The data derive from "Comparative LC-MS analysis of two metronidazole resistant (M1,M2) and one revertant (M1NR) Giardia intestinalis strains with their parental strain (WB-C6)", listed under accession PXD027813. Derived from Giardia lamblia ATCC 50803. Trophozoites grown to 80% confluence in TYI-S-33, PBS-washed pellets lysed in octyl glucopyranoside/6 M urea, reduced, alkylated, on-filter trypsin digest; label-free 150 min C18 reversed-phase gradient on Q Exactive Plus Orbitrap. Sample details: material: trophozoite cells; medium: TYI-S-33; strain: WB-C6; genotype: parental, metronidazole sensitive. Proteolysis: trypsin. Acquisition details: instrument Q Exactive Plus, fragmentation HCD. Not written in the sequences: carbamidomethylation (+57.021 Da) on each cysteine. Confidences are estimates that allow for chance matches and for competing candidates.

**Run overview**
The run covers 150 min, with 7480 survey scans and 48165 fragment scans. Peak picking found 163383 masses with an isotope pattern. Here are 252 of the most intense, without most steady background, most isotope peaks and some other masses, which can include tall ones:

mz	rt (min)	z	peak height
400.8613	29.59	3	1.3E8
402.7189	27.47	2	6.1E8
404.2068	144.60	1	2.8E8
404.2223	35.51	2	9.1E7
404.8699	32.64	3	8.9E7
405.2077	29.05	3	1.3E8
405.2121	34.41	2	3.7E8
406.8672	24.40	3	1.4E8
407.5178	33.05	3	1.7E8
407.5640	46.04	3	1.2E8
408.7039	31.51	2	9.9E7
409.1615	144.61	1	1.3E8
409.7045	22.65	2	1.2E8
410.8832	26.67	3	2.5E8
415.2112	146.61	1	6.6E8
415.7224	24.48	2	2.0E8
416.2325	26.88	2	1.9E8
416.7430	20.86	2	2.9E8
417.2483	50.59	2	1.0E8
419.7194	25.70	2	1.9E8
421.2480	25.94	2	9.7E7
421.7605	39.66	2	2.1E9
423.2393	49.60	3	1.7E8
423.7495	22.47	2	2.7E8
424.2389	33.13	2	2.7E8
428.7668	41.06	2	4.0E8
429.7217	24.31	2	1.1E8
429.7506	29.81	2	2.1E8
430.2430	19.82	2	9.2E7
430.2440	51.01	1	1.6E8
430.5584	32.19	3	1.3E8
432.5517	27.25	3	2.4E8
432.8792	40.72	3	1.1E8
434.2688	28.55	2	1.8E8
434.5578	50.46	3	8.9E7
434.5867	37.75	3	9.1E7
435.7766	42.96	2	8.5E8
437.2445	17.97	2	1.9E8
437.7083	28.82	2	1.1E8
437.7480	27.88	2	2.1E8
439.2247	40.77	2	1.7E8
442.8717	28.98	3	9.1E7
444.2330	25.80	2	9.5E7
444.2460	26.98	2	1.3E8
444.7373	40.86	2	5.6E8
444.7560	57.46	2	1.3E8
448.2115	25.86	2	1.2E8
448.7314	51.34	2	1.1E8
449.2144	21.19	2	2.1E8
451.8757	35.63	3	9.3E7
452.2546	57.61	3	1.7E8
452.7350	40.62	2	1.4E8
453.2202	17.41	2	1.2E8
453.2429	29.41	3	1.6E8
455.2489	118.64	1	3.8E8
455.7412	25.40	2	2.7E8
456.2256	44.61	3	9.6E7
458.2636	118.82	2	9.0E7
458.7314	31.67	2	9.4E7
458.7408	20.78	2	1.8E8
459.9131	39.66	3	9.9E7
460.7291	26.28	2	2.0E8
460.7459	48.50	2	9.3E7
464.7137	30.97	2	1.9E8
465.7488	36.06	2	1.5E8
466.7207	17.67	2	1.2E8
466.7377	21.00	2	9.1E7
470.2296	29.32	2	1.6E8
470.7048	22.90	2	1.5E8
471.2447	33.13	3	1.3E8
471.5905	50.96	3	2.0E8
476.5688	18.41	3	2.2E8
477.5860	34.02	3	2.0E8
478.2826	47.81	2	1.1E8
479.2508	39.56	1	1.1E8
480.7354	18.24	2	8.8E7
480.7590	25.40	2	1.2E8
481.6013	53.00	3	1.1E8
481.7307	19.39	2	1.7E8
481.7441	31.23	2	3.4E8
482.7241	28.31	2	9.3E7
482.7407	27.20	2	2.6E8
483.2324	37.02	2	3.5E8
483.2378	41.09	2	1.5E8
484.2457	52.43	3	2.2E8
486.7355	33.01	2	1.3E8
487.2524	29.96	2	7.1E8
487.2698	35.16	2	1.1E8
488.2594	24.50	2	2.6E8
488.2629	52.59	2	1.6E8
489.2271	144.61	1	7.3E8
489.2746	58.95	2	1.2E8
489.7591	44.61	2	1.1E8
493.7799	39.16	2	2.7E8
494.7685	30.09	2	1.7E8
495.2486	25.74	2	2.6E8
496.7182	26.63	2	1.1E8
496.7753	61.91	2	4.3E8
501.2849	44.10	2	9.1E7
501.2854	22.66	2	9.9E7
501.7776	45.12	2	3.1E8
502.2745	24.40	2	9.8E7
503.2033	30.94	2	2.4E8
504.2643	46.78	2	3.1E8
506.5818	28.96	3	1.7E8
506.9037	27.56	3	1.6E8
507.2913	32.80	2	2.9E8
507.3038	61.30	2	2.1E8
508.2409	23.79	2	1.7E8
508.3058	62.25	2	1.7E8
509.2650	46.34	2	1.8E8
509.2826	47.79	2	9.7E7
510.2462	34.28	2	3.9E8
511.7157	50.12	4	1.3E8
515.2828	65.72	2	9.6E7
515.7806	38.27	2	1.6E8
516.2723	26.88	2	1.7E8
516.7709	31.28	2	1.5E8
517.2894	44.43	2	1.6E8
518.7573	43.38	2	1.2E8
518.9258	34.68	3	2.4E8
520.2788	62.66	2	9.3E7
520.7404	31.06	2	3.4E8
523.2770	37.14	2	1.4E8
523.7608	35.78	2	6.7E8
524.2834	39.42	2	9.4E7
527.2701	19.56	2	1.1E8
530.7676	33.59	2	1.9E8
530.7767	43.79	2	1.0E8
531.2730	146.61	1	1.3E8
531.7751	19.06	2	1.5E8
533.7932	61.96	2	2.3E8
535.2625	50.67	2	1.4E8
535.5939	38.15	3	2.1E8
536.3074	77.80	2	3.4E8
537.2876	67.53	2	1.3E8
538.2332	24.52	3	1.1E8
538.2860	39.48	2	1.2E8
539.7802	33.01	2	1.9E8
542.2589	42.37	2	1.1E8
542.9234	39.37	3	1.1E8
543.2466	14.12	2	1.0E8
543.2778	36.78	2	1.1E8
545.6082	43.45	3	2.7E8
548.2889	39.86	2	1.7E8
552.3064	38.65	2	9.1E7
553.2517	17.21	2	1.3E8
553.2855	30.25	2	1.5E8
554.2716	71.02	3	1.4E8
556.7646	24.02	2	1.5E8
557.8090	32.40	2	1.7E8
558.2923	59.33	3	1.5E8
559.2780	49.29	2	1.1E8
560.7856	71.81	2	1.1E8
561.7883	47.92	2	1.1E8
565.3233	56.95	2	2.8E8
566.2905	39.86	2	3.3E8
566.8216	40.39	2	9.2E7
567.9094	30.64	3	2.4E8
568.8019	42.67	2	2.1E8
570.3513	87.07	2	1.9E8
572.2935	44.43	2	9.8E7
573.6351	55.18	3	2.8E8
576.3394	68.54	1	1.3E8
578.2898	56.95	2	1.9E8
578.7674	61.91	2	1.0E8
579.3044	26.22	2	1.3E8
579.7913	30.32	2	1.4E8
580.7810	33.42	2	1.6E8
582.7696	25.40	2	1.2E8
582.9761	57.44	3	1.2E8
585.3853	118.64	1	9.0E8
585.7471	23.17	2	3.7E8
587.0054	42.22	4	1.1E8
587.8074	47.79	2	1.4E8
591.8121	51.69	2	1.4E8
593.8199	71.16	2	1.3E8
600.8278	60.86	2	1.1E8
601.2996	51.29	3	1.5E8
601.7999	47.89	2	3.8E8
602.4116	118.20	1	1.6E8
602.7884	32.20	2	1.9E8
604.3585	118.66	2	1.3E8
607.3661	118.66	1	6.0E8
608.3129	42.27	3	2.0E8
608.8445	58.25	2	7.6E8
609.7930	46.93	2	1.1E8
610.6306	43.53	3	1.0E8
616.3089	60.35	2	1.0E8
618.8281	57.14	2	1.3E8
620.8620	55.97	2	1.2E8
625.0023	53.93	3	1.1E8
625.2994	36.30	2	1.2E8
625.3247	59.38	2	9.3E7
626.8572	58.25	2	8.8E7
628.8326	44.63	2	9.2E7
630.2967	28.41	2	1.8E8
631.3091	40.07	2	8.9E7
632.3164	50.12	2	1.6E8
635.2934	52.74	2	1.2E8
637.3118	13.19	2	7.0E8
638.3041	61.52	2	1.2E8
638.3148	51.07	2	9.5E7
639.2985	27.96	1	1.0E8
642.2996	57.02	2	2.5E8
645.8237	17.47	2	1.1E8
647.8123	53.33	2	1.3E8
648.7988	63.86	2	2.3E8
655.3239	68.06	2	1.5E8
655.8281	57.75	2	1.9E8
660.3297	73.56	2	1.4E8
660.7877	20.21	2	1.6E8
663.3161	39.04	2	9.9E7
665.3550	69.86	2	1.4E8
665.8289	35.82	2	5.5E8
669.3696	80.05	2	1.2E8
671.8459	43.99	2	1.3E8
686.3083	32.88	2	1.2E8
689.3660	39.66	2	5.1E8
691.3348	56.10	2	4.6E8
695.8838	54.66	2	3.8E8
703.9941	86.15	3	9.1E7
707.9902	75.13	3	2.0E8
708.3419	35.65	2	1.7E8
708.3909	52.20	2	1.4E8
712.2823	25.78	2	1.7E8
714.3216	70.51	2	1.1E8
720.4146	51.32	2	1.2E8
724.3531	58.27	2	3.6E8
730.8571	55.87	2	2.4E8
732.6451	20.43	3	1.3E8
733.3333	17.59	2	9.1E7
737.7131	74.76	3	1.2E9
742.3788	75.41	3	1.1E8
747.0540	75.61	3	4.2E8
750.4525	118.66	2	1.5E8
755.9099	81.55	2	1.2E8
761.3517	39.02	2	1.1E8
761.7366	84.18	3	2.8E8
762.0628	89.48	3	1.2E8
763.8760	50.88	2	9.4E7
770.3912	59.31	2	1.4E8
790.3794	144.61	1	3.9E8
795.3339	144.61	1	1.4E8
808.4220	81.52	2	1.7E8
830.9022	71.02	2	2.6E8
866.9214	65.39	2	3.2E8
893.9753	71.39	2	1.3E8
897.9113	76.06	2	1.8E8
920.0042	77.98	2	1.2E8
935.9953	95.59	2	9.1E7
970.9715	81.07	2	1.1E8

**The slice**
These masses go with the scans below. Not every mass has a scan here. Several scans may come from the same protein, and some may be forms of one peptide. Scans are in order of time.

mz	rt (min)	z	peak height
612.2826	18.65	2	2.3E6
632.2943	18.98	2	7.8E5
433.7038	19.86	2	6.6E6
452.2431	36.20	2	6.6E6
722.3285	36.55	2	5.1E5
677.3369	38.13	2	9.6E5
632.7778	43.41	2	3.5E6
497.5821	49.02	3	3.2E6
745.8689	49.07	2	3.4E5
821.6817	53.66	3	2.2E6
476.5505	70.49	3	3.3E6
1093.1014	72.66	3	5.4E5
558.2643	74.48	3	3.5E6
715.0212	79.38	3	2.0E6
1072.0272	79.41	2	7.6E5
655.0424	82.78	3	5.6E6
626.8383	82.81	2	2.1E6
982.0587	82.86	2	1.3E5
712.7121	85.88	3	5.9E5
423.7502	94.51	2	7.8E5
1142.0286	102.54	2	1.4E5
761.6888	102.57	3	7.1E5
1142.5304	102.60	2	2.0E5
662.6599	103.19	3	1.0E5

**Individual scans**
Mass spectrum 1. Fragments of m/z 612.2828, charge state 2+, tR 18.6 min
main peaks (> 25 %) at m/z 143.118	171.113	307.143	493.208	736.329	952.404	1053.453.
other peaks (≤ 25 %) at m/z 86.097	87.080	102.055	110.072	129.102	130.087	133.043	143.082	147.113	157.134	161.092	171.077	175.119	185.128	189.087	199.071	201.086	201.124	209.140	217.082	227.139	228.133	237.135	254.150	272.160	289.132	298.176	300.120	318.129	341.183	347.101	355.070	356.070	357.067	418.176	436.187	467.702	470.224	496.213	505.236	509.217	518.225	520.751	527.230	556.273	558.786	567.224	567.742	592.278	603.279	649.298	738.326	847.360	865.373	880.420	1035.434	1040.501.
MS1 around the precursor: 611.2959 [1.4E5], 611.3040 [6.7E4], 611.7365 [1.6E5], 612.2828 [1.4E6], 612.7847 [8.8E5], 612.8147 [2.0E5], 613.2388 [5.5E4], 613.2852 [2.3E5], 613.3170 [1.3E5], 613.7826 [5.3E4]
Best match: AVTSESGVGECK
Estimated probability: 99%
Not ruled out: -
Source protein: High cysteine membrane protein VSP-like (GL50803_00115066, A8BM49)
Assignments: imm E 102.055, y1-H2O 129.102, y1-NH3 130.087, imm C(cam) 133.043, a2 143.118, y1 147.113, TS-CO internal 161.092, TS-H2O internal 171.077, b2 171.113, TS internal 189.087, SE-H2O internal 199.071, VT internal 201.124, SE internal 217.082, b3-H2O 254.150, b3 272.160, y2-H2O 289.132, TSE-H2O internal 300.120, y2 307.143, TSE internal 318.129, b4-H2O 341.183, GEC internal 347.101, y3-H2O 418.176, y3 436.187, y9-H2O²⁺ 467.702, b5-H2O 470.224, y4 493.208, y10-H2O²⁺ 518.225, y10²⁺ 527.230, y5 592.278, precursor-H2O²⁺ 603.279, y6 649.298, y7 736.329, y8-H2O 847.360, y8 865.373, y9 952.404, y10-H2O 1035.434, y10 1053.453

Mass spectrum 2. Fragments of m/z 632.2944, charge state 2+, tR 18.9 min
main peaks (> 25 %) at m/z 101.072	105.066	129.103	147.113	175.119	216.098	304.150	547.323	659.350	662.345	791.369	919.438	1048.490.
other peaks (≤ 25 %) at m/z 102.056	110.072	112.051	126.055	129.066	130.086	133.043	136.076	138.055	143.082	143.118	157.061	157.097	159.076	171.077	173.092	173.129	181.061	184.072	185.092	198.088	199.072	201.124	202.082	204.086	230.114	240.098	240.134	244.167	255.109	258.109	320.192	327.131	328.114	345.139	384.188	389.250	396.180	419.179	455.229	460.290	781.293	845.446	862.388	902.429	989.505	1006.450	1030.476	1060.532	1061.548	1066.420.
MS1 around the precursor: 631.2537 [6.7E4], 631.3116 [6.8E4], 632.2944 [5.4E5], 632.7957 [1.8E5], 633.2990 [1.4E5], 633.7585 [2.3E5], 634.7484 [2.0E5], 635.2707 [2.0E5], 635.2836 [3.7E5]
Best match: SQEQEDSATIR
Estimated probability: 99%
Not ruled out: -
Source protein: Structural maintenance of chromosomes protein (GL50803_00137745, A8B2I5)
Assignments: imm Q 101.072, imm E 102.056, y1 175.119, b2-H2O 198.088, b2-NH3 199.072, b2 216.098, b3-H2O 327.131, b3-NH3 328.114, b3 345.139, y3 389.250, y4 460.290, y5 547.323, y6 662.345, y8-NH3 902.429, y8 919.438, y9-H2O 1030.476, y9 1048.490

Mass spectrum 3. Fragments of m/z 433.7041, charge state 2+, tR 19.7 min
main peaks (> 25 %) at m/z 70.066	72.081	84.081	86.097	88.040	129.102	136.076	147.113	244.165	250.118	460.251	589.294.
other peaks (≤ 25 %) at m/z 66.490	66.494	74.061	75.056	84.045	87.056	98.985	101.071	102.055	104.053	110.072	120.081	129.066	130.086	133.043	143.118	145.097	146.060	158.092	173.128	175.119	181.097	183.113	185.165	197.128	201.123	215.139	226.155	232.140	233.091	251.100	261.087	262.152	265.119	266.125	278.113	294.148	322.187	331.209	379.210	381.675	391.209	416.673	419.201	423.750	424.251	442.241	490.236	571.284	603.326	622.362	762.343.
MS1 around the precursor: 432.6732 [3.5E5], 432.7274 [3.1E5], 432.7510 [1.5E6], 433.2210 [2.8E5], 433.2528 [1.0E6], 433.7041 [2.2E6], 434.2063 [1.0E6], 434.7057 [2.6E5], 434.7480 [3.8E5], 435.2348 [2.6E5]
Best match: NYEEVGR
Estimated probability: 99%
Not ruled out: -
Source protein: Ankyrin repeat protein 1 (GL50803_008235, A8B6R1)
Assignments: imm V 72.081, imm E-H2O 84.045, a1 87.056, imm E 102.055, imm Y 136.076, y1-NH3 158.092, y1 175.119, y2 232.140, a2 250.118, b2-NH3 261.087, b2 278.113, y3 331.209, y4-H2O 442.241, y4 460.251, y5-H2O 571.284, y5 589.294

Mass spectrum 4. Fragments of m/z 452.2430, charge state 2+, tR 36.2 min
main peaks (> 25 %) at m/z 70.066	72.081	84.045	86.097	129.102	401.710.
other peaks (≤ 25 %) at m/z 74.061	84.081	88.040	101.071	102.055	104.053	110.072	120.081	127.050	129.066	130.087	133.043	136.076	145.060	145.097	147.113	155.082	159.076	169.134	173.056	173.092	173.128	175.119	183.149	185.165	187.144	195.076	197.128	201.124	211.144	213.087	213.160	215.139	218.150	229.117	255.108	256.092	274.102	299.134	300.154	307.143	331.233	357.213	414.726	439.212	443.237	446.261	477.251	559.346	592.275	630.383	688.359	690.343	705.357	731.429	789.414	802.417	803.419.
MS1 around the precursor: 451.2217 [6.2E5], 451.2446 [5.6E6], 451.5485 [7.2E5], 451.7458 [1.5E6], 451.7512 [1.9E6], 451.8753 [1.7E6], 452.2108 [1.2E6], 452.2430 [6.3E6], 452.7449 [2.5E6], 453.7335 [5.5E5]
Best match: GDTALDIAK
Estimated probability: 99%
Not ruled out: -
Source protein: Ankyrin repeat protein 1 (GL50803_008235, A8B6R1)
Assignments: imm T 74.061, imm K-NH3 84.081, imm L/I 86.097, imm D 88.040, y1-H2O 129.102, y1-NH3 130.087, a2 145.060, y1 147.113, b2 173.056, y2-NH3 201.124, y2 218.150, b3-H2O 256.092, b3 274.102, ALD internal 300.154, y3 331.233, y7-H2O²⁺ 357.213, y8-H2O²⁺ 414.726, precursor-H2O²⁺ 443.237, y4 446.261, y5 559.346, y6 630.383, y7 731.429

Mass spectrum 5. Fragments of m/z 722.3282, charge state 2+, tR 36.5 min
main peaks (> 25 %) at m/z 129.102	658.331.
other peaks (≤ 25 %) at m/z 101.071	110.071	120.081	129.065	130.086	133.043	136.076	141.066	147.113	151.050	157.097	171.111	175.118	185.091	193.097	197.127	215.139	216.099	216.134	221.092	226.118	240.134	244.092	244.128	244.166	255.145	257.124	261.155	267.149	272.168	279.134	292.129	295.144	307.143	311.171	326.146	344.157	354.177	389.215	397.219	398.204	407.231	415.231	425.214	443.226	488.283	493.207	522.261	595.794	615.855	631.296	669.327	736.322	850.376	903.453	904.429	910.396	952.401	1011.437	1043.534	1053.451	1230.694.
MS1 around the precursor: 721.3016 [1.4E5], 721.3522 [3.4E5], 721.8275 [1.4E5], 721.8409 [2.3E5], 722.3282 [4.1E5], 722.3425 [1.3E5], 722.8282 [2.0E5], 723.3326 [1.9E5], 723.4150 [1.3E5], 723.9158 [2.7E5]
Compared with scan 1, this peptide measures about 220.09 Da heavier. Recurring here: scan 1's y1, y2, y4, y7, y9 and y10.
Best match: GYAVTSESGVGECK
Estimated probability: 85%
Not ruled out: something unlisted (15%)
Source protein: High cysteine membrane protein VSP-like (GL50803_00115066, A8BM49)
Assignments: y1-H2O 129.102, y1-NH3 130.086, imm C(cam) 133.043, imm Y 136.076, y1 147.113, a2 193.097, b2 221.092, b3 292.129, y2 307.143, y4 493.207, y7 736.322, y9 952.401, y10 1053.451

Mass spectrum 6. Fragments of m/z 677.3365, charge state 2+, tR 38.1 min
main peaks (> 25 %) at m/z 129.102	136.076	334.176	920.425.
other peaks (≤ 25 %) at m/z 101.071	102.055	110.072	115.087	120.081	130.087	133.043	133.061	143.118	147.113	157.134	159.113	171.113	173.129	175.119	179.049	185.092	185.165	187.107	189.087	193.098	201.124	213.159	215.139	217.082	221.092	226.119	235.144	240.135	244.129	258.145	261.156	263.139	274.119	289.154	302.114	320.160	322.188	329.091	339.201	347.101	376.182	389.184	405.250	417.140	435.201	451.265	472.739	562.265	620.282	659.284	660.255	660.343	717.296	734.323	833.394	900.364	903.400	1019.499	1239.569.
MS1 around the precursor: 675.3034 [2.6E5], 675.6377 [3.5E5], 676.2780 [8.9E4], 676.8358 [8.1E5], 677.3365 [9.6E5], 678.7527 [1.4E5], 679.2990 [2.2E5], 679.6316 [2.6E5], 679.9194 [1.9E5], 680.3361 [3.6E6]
Best match: LGYVSVNGQCQK as its M+1 isotope
Estimated probability: 99%
Not ruled out: -
Source protein: High cysteine membrane protein VSP-like (GL50803_00115066, A8BM49)
Assignments: imm Q 101.071, y1-H2O 129.102, y1-NH3 130.087, imm C(cam) 133.043, imm Y 136.076, a2 143.118, y1 147.113, VS-CO internal 159.113, b2 171.113, VS internal 187.107, GY-CO internal 193.098, GY internal 221.092, YV-CO internal 235.144, y2-NH3 258.145, YV internal 263.139, GYV internal 320.160, b3 334.176, y3 435.201, y5 620.282, y6-NH3 717.296, y6 734.323, y7 833.394, y8-NH3 903.400, y8 920.425, y9 1019.499, y11 1239.569

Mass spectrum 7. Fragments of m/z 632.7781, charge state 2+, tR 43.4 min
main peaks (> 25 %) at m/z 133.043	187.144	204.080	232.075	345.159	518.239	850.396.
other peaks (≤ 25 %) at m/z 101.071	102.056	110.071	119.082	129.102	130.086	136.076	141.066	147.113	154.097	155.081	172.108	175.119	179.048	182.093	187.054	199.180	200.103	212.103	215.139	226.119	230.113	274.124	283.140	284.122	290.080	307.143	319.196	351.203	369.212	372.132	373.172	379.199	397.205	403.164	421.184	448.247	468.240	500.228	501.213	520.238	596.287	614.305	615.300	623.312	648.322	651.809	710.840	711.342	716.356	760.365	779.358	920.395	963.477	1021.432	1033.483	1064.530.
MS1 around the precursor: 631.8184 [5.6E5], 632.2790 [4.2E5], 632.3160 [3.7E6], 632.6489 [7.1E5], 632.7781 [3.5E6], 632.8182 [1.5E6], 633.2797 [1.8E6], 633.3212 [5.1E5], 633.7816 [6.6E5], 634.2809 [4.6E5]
Best match: CALCEIPNCK
Estimated probability: 99%
Not ruled out: -
Source protein: High cysteine membrane protein VSP-like (GL50803_00115066, A8BM49)
Assignments: imm E 102.056, y1-H2O 129.102, y1-NH3 130.086, a1 133.043, y1 147.113, a2 204.080, b2 232.075, y2 307.143, b3 345.159, PNC internal 372.132, LCE internal 403.164, y3 421.184, y4-H2O 500.228, y4-NH3 501.213, y4 518.239, y6 760.365, y7 920.395, y8 1033.483

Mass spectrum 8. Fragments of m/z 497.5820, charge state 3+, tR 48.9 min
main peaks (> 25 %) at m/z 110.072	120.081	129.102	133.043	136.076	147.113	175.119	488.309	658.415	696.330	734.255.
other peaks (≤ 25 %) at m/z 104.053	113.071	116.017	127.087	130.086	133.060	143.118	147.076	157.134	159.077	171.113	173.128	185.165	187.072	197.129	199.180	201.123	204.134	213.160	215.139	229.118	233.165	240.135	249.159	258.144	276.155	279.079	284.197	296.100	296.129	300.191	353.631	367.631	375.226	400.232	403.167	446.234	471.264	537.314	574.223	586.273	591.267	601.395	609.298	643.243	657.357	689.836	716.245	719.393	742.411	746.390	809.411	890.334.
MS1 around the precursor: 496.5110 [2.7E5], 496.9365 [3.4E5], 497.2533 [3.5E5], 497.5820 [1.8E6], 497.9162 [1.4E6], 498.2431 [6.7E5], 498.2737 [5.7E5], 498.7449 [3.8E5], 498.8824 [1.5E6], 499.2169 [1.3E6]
Best match: YGHTDCVGLLVEK
Estimated probability: 99%
Not ruled out: -
Source protein: Ankyrin repeat protein 1 (GL50803_008235, A8B6R1)
Assignments: imm H 110.072, y1-H2O 129.102, y1-NH3 130.086, imm C(cam) 133.043, imm Y 136.076, y1 147.113, y2-H2O 258.144, y2 276.155, GLL internal 284.197, b6²⁺ 367.631, y3 375.226, y4 488.309, b5 574.223, y5 601.395, y6 658.415, b6-H2O 716.245, b6 734.255, b8 890.334

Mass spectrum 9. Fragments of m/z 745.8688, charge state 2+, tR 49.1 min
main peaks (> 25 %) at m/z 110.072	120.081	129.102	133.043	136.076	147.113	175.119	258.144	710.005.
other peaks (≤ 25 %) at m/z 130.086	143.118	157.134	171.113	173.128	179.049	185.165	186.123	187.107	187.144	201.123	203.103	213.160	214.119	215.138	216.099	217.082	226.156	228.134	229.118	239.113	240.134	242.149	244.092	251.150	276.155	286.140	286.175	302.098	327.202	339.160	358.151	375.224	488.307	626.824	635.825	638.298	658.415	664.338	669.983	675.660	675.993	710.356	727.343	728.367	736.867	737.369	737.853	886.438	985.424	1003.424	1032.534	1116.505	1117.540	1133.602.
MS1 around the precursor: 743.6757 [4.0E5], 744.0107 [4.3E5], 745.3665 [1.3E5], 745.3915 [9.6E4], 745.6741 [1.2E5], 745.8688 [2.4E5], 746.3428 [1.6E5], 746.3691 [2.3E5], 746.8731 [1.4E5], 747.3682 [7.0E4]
The same neutral mass as scan 8, at another charge and at about the same time. Recurring here: scan 8's y1, y2, y3, y4 and y6.
Best match: YGHTDCVGLLVEK
Estimated probability: 99%
Not ruled out: -
Source protein: Ankyrin repeat protein 1 (GL50803_008235, A8B6R1)
Assignments: imm H 110.072, y1-H2O 129.102, y1-NH3 130.086, imm C(cam) 133.043, imm Y 136.076, GL-CO internal 143.118, y1 147.113, GL internal 171.113, LV-CO internal 185.165, VE-CO internal 201.123, LV internal 213.160, TD internal 217.082, VE internal 229.118, HT internal 239.113, y2-H2O 258.144, y2 276.155, b3 358.151, y3 375.224, y4 488.307, y11-H2O²⁺ 626.824, y11²⁺ 635.825, y6 658.415, y12²⁺ 664.338, precursor-H2O²⁺ 736.867, precursor-H2O²⁺ isotope 737.369, b9-H2O 985.424, b9 1003.424, y9 1032.534, b10 1116.505

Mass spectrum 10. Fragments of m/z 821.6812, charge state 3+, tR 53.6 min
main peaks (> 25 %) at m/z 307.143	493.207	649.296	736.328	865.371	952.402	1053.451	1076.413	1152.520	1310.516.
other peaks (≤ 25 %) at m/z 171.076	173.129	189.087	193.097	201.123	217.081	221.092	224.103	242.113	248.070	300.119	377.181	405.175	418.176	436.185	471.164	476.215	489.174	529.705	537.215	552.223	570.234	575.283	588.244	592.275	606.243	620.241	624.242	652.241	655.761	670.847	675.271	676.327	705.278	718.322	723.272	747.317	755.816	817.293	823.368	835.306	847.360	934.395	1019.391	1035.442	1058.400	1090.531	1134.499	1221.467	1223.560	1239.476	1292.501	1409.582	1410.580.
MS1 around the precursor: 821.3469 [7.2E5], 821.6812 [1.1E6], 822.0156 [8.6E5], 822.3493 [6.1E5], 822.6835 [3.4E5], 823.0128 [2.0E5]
Best match: GPSSCVSCPSGYAVTSESGVGECK as its M+1 isotope
Estimated probability: 99%
Not ruled out: -
Source protein: High cysteine membrane protein VSP-like (GL50803_00115066, A8BM49)
Assignments: TS-H2O internal 171.076, VT-CO internal 173.129, TS internal 189.087, GY-CO internal 193.097, VT internal 201.123, SE internal 217.081, GY internal 221.092, b3-H2O 224.103, b3 242.113, SC internal 248.070, y2 307.143, PSGY internal 405.175, y3-H2O 418.176, y3 436.185, b5-H2O 471.164, PSGYA internal 476.215, b5 489.174, y4 493.207, b6-H2O 570.234, PSGYAV internal 575.283, b6 588.244, y5 592.275, y6 649.296, b7 675.271, y7-H2O 718.322, y7 736.328, b8-H2O 817.293, b8 835.306, y8-H2O 847.360, y8 865.371, y9-H2O 934.395, y9 952.402, b10 1019.391, y10-H2O 1035.442, y10 1053.451, b11-H2O 1058.400, b11 1076.413, y11-H2O 1134.499, y11 1152.520, b12-H2O 1221.467, y12 1223.560, b12 1239.476, b13-H2O 1292.501, b13 1310.516, b14 1409.582, b14 isotope 1410.580

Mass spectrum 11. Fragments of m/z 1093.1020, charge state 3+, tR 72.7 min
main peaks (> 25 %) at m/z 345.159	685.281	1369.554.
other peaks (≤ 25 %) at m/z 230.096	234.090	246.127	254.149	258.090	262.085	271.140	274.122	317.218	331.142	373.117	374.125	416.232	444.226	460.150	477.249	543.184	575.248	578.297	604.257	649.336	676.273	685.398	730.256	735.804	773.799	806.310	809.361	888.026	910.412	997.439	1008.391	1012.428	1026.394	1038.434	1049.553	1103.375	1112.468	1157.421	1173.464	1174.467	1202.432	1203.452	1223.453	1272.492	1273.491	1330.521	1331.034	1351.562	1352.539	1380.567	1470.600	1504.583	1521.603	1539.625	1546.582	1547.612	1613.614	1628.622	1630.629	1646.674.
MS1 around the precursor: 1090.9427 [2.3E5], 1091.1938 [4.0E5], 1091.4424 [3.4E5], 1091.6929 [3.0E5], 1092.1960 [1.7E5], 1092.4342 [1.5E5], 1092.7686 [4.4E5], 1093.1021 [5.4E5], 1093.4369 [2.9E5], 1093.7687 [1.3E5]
Best match: LCAVCSDGYFSDNGVCTPCDSTCATCVAK as its M+2 isotope
Estimated probability: 98%
Not ruled out: -
Source protein: High cysteine membrane protein VSP-like (GL50803_00115066, A8BM49)
Assignments: PC-CO internal 230.096, CT-CO internal 234.090, a2 246.127, PC internal 258.090, CT internal 262.085, NGV internal 271.140, b2 274.122, y3 317.218, CAV internal 331.142, b3 345.159, PCD internal 373.117, a4 416.232, b4 444.226, PCDS internal 460.150, y4 477.249, y5 578.297, b5 604.257, y6 649.336, y12-H2O²⁺ 676.273, y12²⁺ 685.281, y13²⁺ 735.804, b7 806.310, y7 809.361, y8 910.412, y9 997.439, y18²⁺ 1008.391, b9 1026.394, y10 1112.468, b10 1173.464, b10 isotope 1174.467, y11 1272.492, y11 isotope 1273.491, y12-H2O 1351.562, y12-NH3 1352.539, y12 1369.554, y13 1470.600, b14 1546.582, y14-NH3 1613.614, b15-NH3 1628.622, y14 1630.629

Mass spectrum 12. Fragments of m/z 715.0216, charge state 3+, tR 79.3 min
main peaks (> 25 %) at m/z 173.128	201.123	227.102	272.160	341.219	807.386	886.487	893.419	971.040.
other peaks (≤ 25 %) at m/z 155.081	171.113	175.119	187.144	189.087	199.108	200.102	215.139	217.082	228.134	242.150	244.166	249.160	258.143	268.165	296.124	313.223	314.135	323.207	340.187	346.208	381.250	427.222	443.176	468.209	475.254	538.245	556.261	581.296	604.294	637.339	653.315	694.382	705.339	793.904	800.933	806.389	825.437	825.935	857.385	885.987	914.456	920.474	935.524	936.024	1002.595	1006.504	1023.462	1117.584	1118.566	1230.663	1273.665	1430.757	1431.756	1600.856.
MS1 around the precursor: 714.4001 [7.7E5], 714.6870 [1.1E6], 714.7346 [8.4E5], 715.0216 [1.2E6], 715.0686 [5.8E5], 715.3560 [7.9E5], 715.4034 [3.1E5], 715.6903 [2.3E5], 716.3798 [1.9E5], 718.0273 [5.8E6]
Best match: DTPELPTDPGLLSTTEEAQK as its M+1 isotope
Estimated probability: 99%
Not ruled out: -
Source protein: Serine/threonine-protein phosphatase (GL50803_002198, A8BLH6)
Assignments: a2 189.087, b2 217.082, y2-NH3 258.143, PGL internal 268.165, b3-H2O 296.124, b3 314.135, PEL internal 340.187, y3 346.208, PGLL internal 381.250, LPTD internal 427.222, b4 443.176, PTDPG internal 468.209, y4 475.254, b5-H2O 538.245, b5 556.261, PTDPGL internal 581.296, y5 604.294, y12²⁺ 637.339, b6 653.315, y6 705.339, y15²⁺ 793.904, y7 806.389, y7 isotope 807.386, y8 893.419, y9 1006.504, b10 1023.462, y12 1273.665

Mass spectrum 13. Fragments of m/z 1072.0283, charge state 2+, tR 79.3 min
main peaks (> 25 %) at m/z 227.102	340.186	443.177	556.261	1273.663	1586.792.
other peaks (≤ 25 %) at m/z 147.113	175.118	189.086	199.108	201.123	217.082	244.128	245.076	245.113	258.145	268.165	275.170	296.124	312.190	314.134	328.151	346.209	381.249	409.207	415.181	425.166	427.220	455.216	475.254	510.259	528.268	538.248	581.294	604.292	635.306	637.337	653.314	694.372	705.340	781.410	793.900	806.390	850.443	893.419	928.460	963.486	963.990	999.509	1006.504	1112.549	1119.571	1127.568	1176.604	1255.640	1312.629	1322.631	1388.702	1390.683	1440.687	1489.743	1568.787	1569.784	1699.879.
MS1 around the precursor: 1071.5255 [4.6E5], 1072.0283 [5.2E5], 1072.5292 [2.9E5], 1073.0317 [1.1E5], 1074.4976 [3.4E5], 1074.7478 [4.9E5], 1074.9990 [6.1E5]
Best match: DTPELPTDPGLLSTTEEAQK as its M+1 isotope
Estimated probability: 99%
Not ruled out: -
Source protein: Serine/threonine-protein phosphatase (GL50803_002198, A8BLH6)
Assignments: y1 147.113, a2 189.086, TP internal 199.108, LS internal 201.123, b2 217.082, PE internal 227.102, y2-NH3 258.145, PGL internal 268.165, y2 275.170, b3-H2O 296.124, LPT internal 312.190, b3 314.134, TPE internal 328.151, PEL internal 340.186, y3 346.209, PGLL internal 381.249, a4 415.181, b4-H2O 425.166, LPTD internal 427.220, b4 443.177, y4 475.254, a5 528.268, b5-H2O 538.248, b5 556.261, PTDPGL internal 581.294, y5 604.292, b6-H2O 635.306, y12²⁺ 637.337, b6 653.314, y6 705.340, y15²⁺ 793.900, y7 806.390, y16²⁺ 850.443, y8 893.419, y18²⁺ 963.486, y18²⁺ isotope 963.990, y9 1006.504, y11 1176.604, y12-H2O 1255.640, y12 1273.663, y13 1388.702, y14 1489.743, y15-H2O 1568.787, y15-H2O isotope 1569.784, y15 1586.792, y16 1699.879

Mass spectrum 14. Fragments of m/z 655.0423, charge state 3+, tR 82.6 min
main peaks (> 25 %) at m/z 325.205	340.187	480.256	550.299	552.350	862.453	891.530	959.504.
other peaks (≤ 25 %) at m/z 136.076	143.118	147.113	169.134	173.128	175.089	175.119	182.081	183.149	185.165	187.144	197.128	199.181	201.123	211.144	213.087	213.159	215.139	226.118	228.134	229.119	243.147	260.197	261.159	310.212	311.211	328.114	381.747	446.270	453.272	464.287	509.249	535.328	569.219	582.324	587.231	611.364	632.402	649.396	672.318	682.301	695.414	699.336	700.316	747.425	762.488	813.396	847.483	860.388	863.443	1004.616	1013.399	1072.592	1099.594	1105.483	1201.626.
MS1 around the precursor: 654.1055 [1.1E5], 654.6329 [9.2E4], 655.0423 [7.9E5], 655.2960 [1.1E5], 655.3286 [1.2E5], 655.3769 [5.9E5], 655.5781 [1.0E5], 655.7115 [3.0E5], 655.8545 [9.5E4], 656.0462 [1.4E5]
Best match: NKPVLPIEIPDDSTALIK
Estimated probability: 99%
Not ruled out: -
Source protein: Ankyrin repeat protein 1 (GL50803_008235, A8B6R1)
Assignments: y1 147.113, PV-CO internal 169.134, LP-CO internal 183.149, VL-CO internal 185.165, y3²⁺ 187.144, PV internal 197.128, LP internal 211.144, PD internal 213.087, VL internal 213.159, b2-NH3 226.118, b2 243.147, y2 260.197, PVL internal 310.212, b6²⁺ 325.205, PDD internal 328.114, PIE internal 340.187, b7²⁺ 381.747, b8²⁺ 446.270, LPIE internal 453.272, y9²⁺ 480.256, b5-NH3 535.328, b5 552.350, PDDSTA internal 587.231, y6 632.402, PVLPIE internal 649.396, y7 747.425, b7 762.488, y8 862.453, b8 891.530, y9 959.504, b9 1004.616, y10 1072.592, y11 1201.626

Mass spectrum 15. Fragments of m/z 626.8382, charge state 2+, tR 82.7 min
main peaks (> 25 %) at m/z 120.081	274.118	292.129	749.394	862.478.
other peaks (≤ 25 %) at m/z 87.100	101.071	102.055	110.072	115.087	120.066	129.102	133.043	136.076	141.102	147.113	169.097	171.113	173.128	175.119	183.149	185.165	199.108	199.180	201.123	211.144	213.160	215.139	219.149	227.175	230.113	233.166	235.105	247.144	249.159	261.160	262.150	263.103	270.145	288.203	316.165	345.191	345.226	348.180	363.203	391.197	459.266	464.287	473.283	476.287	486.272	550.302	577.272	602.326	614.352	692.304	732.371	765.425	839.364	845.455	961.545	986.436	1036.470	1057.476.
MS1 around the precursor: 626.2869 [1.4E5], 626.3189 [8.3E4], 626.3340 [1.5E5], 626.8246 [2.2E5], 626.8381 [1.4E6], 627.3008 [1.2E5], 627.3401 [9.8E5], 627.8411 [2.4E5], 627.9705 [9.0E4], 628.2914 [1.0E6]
Best match: GSFVLFEQGLR
Estimated probability: 99%
Not ruled out: -
Source protein: Serine/threonine-protein phosphatase (GL50803_002198, A8BLH6)
Assignments: imm Q 101.071, imm E 102.055, imm F 120.081, GL internal 171.113, y1 175.119, VL-CO internal 185.165, VL internal 213.160, FV-CO internal 219.149, LF-CO internal 233.166, FV internal 247.144, LF internal 261.160, b3-H2O 274.118, y2 288.203, b3 292.129, y3 345.226, a4 363.203, b4 391.197, y4 473.283, b5-H2O 486.272, y5 602.326, y6-NH3 732.371, y6 749.394, y7-NH3 845.455, y7 862.478, y8 961.545

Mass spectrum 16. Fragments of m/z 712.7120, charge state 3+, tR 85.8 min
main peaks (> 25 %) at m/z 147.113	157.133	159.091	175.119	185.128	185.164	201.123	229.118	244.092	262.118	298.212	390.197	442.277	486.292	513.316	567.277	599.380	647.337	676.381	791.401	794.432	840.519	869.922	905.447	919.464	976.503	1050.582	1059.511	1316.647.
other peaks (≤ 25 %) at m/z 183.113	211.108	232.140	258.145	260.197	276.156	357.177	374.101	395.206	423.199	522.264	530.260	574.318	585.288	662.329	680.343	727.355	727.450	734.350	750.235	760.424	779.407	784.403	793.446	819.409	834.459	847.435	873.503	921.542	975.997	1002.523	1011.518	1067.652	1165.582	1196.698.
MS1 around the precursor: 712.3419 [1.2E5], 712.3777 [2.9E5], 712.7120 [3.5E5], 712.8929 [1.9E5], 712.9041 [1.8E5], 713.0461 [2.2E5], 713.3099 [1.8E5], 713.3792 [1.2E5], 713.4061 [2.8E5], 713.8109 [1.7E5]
Best match: LAIVGDIHGSLPDLCAINEK as its M+1 isotope
Estimated probability: 99%
Not ruled out: -
Source protein: Serine/threonine-protein phosphatase (GL50803_002198, A8BLH6)
Assignments: y1 147.113, a2 157.133, b2 185.128, y2-H2O 258.145, y2 276.156, b3 298.212, INE internal 357.177, y3 390.197, IHGS internal 395.206, GDIH internal 423.199, y9²⁺ 530.260, y5 574.318, y13²⁺ 727.355, y6 734.350, y7 847.435, y16²⁺ 869.922, y17²⁺ 919.464, y18²⁺ 975.997, y18²⁺ isotope 976.503, y19-H2O²⁺ 1002.523, y19²⁺ 1011.518, y9 1059.511, y12 1316.647

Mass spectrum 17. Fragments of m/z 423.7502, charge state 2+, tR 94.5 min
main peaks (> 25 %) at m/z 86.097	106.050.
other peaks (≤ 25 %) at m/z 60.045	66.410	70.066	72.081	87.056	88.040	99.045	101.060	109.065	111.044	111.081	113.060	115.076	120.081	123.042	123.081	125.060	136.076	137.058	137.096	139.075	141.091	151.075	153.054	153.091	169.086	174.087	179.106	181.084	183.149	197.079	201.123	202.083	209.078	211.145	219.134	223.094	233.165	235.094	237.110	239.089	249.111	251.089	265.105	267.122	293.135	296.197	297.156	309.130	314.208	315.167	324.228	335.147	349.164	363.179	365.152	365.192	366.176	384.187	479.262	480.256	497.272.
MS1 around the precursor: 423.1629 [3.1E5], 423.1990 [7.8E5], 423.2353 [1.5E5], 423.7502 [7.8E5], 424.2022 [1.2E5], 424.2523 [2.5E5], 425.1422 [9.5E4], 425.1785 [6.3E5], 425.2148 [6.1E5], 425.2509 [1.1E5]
Best match: not identified

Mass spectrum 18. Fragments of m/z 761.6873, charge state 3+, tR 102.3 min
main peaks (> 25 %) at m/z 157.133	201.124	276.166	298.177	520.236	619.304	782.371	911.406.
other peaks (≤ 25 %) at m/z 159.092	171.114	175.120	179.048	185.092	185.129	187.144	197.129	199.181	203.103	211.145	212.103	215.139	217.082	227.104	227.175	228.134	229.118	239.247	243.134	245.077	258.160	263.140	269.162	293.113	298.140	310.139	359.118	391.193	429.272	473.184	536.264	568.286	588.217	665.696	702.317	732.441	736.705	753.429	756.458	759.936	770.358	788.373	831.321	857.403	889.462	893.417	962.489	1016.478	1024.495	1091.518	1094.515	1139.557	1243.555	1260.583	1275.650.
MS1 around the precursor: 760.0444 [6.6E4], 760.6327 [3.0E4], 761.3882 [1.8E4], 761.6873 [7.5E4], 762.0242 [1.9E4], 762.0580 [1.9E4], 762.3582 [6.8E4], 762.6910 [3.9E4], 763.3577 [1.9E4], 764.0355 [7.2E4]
Best match: TTILEDDLDENIEYVEDTR
Estimated probability: 99%
Not ruled out: -
Source protein: Kinase, AGC Akt (GL50803_0011364, E2RTY0)
Assignments: y1 175.120, b2-H2O 185.092, TI-CO internal 187.144, TI-H2O internal 197.129, IL-CO internal 199.181, DL-CO internal 201.124, b2 203.103, TI internal 215.139, DT internal 217.082, IL internal 227.175, NI internal 228.134, DL internal 229.118, LE internal 243.134, ED internal 245.077, y2-H2O 258.160, YV internal 263.140, y2 276.166, EY internal 293.113, b3-H2O 298.177, DEN internal 359.118, y3 391.193, b4 429.272, y4 520.236, y5 619.304, b7-H2O 770.358, y6 782.371, b7 788.373, y7 911.406, b9 1016.478, y8 1024.495, y18²⁺ 1091.518

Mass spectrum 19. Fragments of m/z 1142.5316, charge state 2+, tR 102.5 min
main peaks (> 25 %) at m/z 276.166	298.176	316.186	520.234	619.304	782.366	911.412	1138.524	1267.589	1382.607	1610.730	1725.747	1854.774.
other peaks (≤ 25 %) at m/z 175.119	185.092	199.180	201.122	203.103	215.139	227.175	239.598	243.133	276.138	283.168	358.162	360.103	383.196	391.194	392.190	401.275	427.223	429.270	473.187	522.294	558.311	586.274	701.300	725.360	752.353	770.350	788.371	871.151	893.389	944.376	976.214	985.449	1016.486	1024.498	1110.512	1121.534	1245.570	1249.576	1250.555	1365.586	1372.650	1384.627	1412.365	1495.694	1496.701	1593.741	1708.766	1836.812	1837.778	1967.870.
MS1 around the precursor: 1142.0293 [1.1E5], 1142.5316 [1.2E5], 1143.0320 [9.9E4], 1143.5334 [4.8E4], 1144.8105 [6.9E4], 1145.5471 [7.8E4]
Best match: TTILEDDLDENIEYVEDTR as its M+1 isotope
Estimated probability: 99%
Not ruled out: -
Source protein: Kinase, AGC Akt (GL50803_0011364, E2RTY0)
Assignments: y1 175.119, b2-H2O 185.092, IL-CO internal 199.180, b2 203.103, TI internal 215.139, IL internal 227.175, LE internal 243.133, y2 276.166, b3-H2O 298.176, b3 316.186, LED internal 358.162, EDD internal 360.103, y3 391.194, a4 401.275, b4 429.270, LEDD internal 473.187, y4 520.234, b5 558.311, y5 619.304, b7-H2O 770.350, y6 782.366, b7 788.371, y7-H2O 893.389, y7 911.412, b9 1016.486, y8 1024.498, y9 1138.524, y10-H2O 1249.576, y10-NH3 1250.555, y10 1267.589, y11-NH3 1365.586, b12 1372.650, y11 1382.607, y12 1495.694, y12 isotope 1496.701, y13 1610.730, y14 1725.747, y15-NH3 1837.778, y15 1854.774, y16 1967.870

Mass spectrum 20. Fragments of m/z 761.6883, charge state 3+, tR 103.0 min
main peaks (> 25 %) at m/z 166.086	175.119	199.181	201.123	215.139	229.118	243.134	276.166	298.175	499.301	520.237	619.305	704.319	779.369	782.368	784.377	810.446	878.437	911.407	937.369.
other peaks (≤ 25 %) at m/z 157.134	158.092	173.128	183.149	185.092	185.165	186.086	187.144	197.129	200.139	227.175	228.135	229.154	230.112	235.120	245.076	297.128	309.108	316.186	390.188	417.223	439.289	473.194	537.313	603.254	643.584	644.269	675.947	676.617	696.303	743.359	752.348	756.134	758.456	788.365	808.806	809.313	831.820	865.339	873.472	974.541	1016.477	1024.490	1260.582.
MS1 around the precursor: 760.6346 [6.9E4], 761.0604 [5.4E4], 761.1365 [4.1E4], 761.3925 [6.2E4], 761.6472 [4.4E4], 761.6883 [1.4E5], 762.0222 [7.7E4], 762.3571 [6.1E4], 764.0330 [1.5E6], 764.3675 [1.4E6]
Same precursor as scan 18. Recurring here: that scan's b9, y1, y2, y4, y5, y6, y7 and y8.
Best match: TTILEDDLDENIEYVEDTR
Estimated probability: 99%
Not ruled out: -
Source protein: Kinase, AGC Akt (GL50803_0011364, E2RTY0)
Assignments: y1-NH3 158.092, y1 175.119, b2-H2O 185.092, y2 276.166, b3-H2O 298.175, b3 316.186, y4 520.237, y5 619.305, y6 782.368, b7 788.365, y7 911.407, b9 1016.477, y8 1024.490

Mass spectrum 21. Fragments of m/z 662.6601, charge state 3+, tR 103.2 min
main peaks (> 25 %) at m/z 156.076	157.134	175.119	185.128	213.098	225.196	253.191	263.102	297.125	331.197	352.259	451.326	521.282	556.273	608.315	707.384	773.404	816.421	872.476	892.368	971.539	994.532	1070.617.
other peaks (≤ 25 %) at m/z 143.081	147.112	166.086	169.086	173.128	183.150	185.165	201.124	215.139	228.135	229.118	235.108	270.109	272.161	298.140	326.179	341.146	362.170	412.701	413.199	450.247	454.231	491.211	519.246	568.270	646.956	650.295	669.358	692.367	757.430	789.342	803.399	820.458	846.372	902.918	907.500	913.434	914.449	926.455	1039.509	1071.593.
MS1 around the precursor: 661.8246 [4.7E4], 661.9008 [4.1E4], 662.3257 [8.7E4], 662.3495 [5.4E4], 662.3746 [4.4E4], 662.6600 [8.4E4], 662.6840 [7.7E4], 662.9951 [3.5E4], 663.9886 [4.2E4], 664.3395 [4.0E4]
Best match: FDVESADQVSSIVSAFQR as its M+1 isotope
Estimated probability: 99%
Not ruled out: -
Source protein: Kinase, AGC Akt (GL50803_0011364, E2RTY0)
Assignments: y1 175.119, a2 235.108, b2 263.102, b3 362.170, y3 450.247, b4 491.211, y4 521.282, y5 608.315, y6 707.384, y15-H2O²⁺ 803.399, y7 820.458, b8 892.368, y8 907.500, y9 994.532

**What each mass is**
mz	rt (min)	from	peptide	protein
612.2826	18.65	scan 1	AVTSESGVGECK	High cysteine membrane protein VSP-like (A8BM49)
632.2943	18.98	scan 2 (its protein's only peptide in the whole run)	SQEQEDSATIR	Structural maintenance of chromosomes protein (A8B2I5) (rests on one peptide)
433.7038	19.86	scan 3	NYEEVGR	Ankyrin repeat protein 1 (A8B6R1)
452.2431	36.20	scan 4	GDTALDIAK	Ankyrin repeat protein 1 (A8B6R1)
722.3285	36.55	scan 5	GYAVTSESGVGECK	High cysteine membrane protein VSP-like (A8BM49)
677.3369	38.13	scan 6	LGYVSVNGQCQK as its M+1 isotope	High cysteine membrane protein VSP-like (A8BM49)
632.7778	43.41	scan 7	CALCEIPNCK	High cysteine membrane protein VSP-like (A8BM49)
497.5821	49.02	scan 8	YGHTDCVGLLVEK	Ankyrin repeat protein 1 (A8B6R1)
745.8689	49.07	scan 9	YGHTDCVGLLVEK	Ankyrin repeat protein 1 (A8B6R1)
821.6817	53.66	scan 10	GPSSCVSCPSGYAVTSESGVGECK as its M+1 isotope	High cysteine membrane protein VSP-like (A8BM49)
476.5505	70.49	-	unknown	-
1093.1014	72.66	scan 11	LCAVCSDGYFSDNGVCTPCDSTCATCVAK as its M+2 isotope	High cysteine membrane protein VSP-like (A8BM49)
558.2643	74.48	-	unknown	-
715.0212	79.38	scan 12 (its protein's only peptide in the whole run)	DTPELPTDPGLLSTTEEAQK as its M+1 isotope	Serine/threonine-protein phosphatase (A8BLH6) (rests on one peptide)
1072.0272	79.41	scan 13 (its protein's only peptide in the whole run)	DTPELPTDPGLLSTTEEAQK as its M+1 isotope	Serine/threonine-protein phosphatase (A8BLH6) (rests on one peptide)
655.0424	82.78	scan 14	NKPVLPIEIPDDSTALIK	Ankyrin repeat protein 1 (A8B6R1)
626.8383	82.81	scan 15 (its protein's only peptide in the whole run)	GSFVLFEQGLR	Serine/threonine-protein phosphatase (A8BLH6) (rests on one peptide)
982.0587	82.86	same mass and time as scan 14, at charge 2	NKPVLPIEIPDDSTALIK	Ankyrin repeat protein 1 (A8B6R1)
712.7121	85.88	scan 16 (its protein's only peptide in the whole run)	LAIVGDIHGSLPDLCAINEK as its M+1 isotope	Serine/threonine-protein phosphatase (A8BLH6) (rests on one peptide)
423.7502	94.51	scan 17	unknown	-
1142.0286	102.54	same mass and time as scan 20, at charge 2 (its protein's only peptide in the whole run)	TTILEDDLDENIEYVEDTR	Kinase, AGC Akt (E2RTY0) (rests on one peptide)
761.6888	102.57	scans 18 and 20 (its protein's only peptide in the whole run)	TTILEDDLDENIEYVEDTR	Kinase, AGC Akt (E2RTY0) (rests on one peptide)
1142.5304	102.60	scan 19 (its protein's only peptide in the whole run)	TTILEDDLDENIEYVEDTR as its M+1 isotope	Kinase, AGC Akt (E2RTY0) (rests on one peptide)
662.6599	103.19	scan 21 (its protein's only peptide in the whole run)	FDVESADQVSSIVSAFQR as its M+1 isotope	Kinase, AGC Akt (E2RTY0) (rests on one peptide)

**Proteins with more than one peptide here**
- Scans 1, 5, 6, 7, 10 and 11: 6 peptides of High cysteine membrane protein VSP-like (GL50803_00115066, A8BM49). These scans cover residues 812-821, 828-880 and 1007-1018 of its 1167 residues.
- Scans 3, 4, 8, 9 and 14: 4 peptides of Ankyrin repeat protein 1 (GL50803_008235, A8B6R1). These scans cover residues 11-28, 34-40, 264-276 and 285-293 of its 305 residues.
- Scans 12, 13, 15 and 16: 3 peptides of Serine/threonine-protein phosphatase (GL50803_002198, A8BLH6). These scans cover residues 181-200, 252-271 and 495-505 of its 513 residues.
- Scans 18, 19, 20 and 21: 2 peptides of Kinase, AGC Akt (GL50803_0011364, E2RTY0). These scans cover residues 73-90 and 154-172 of its 586 residues.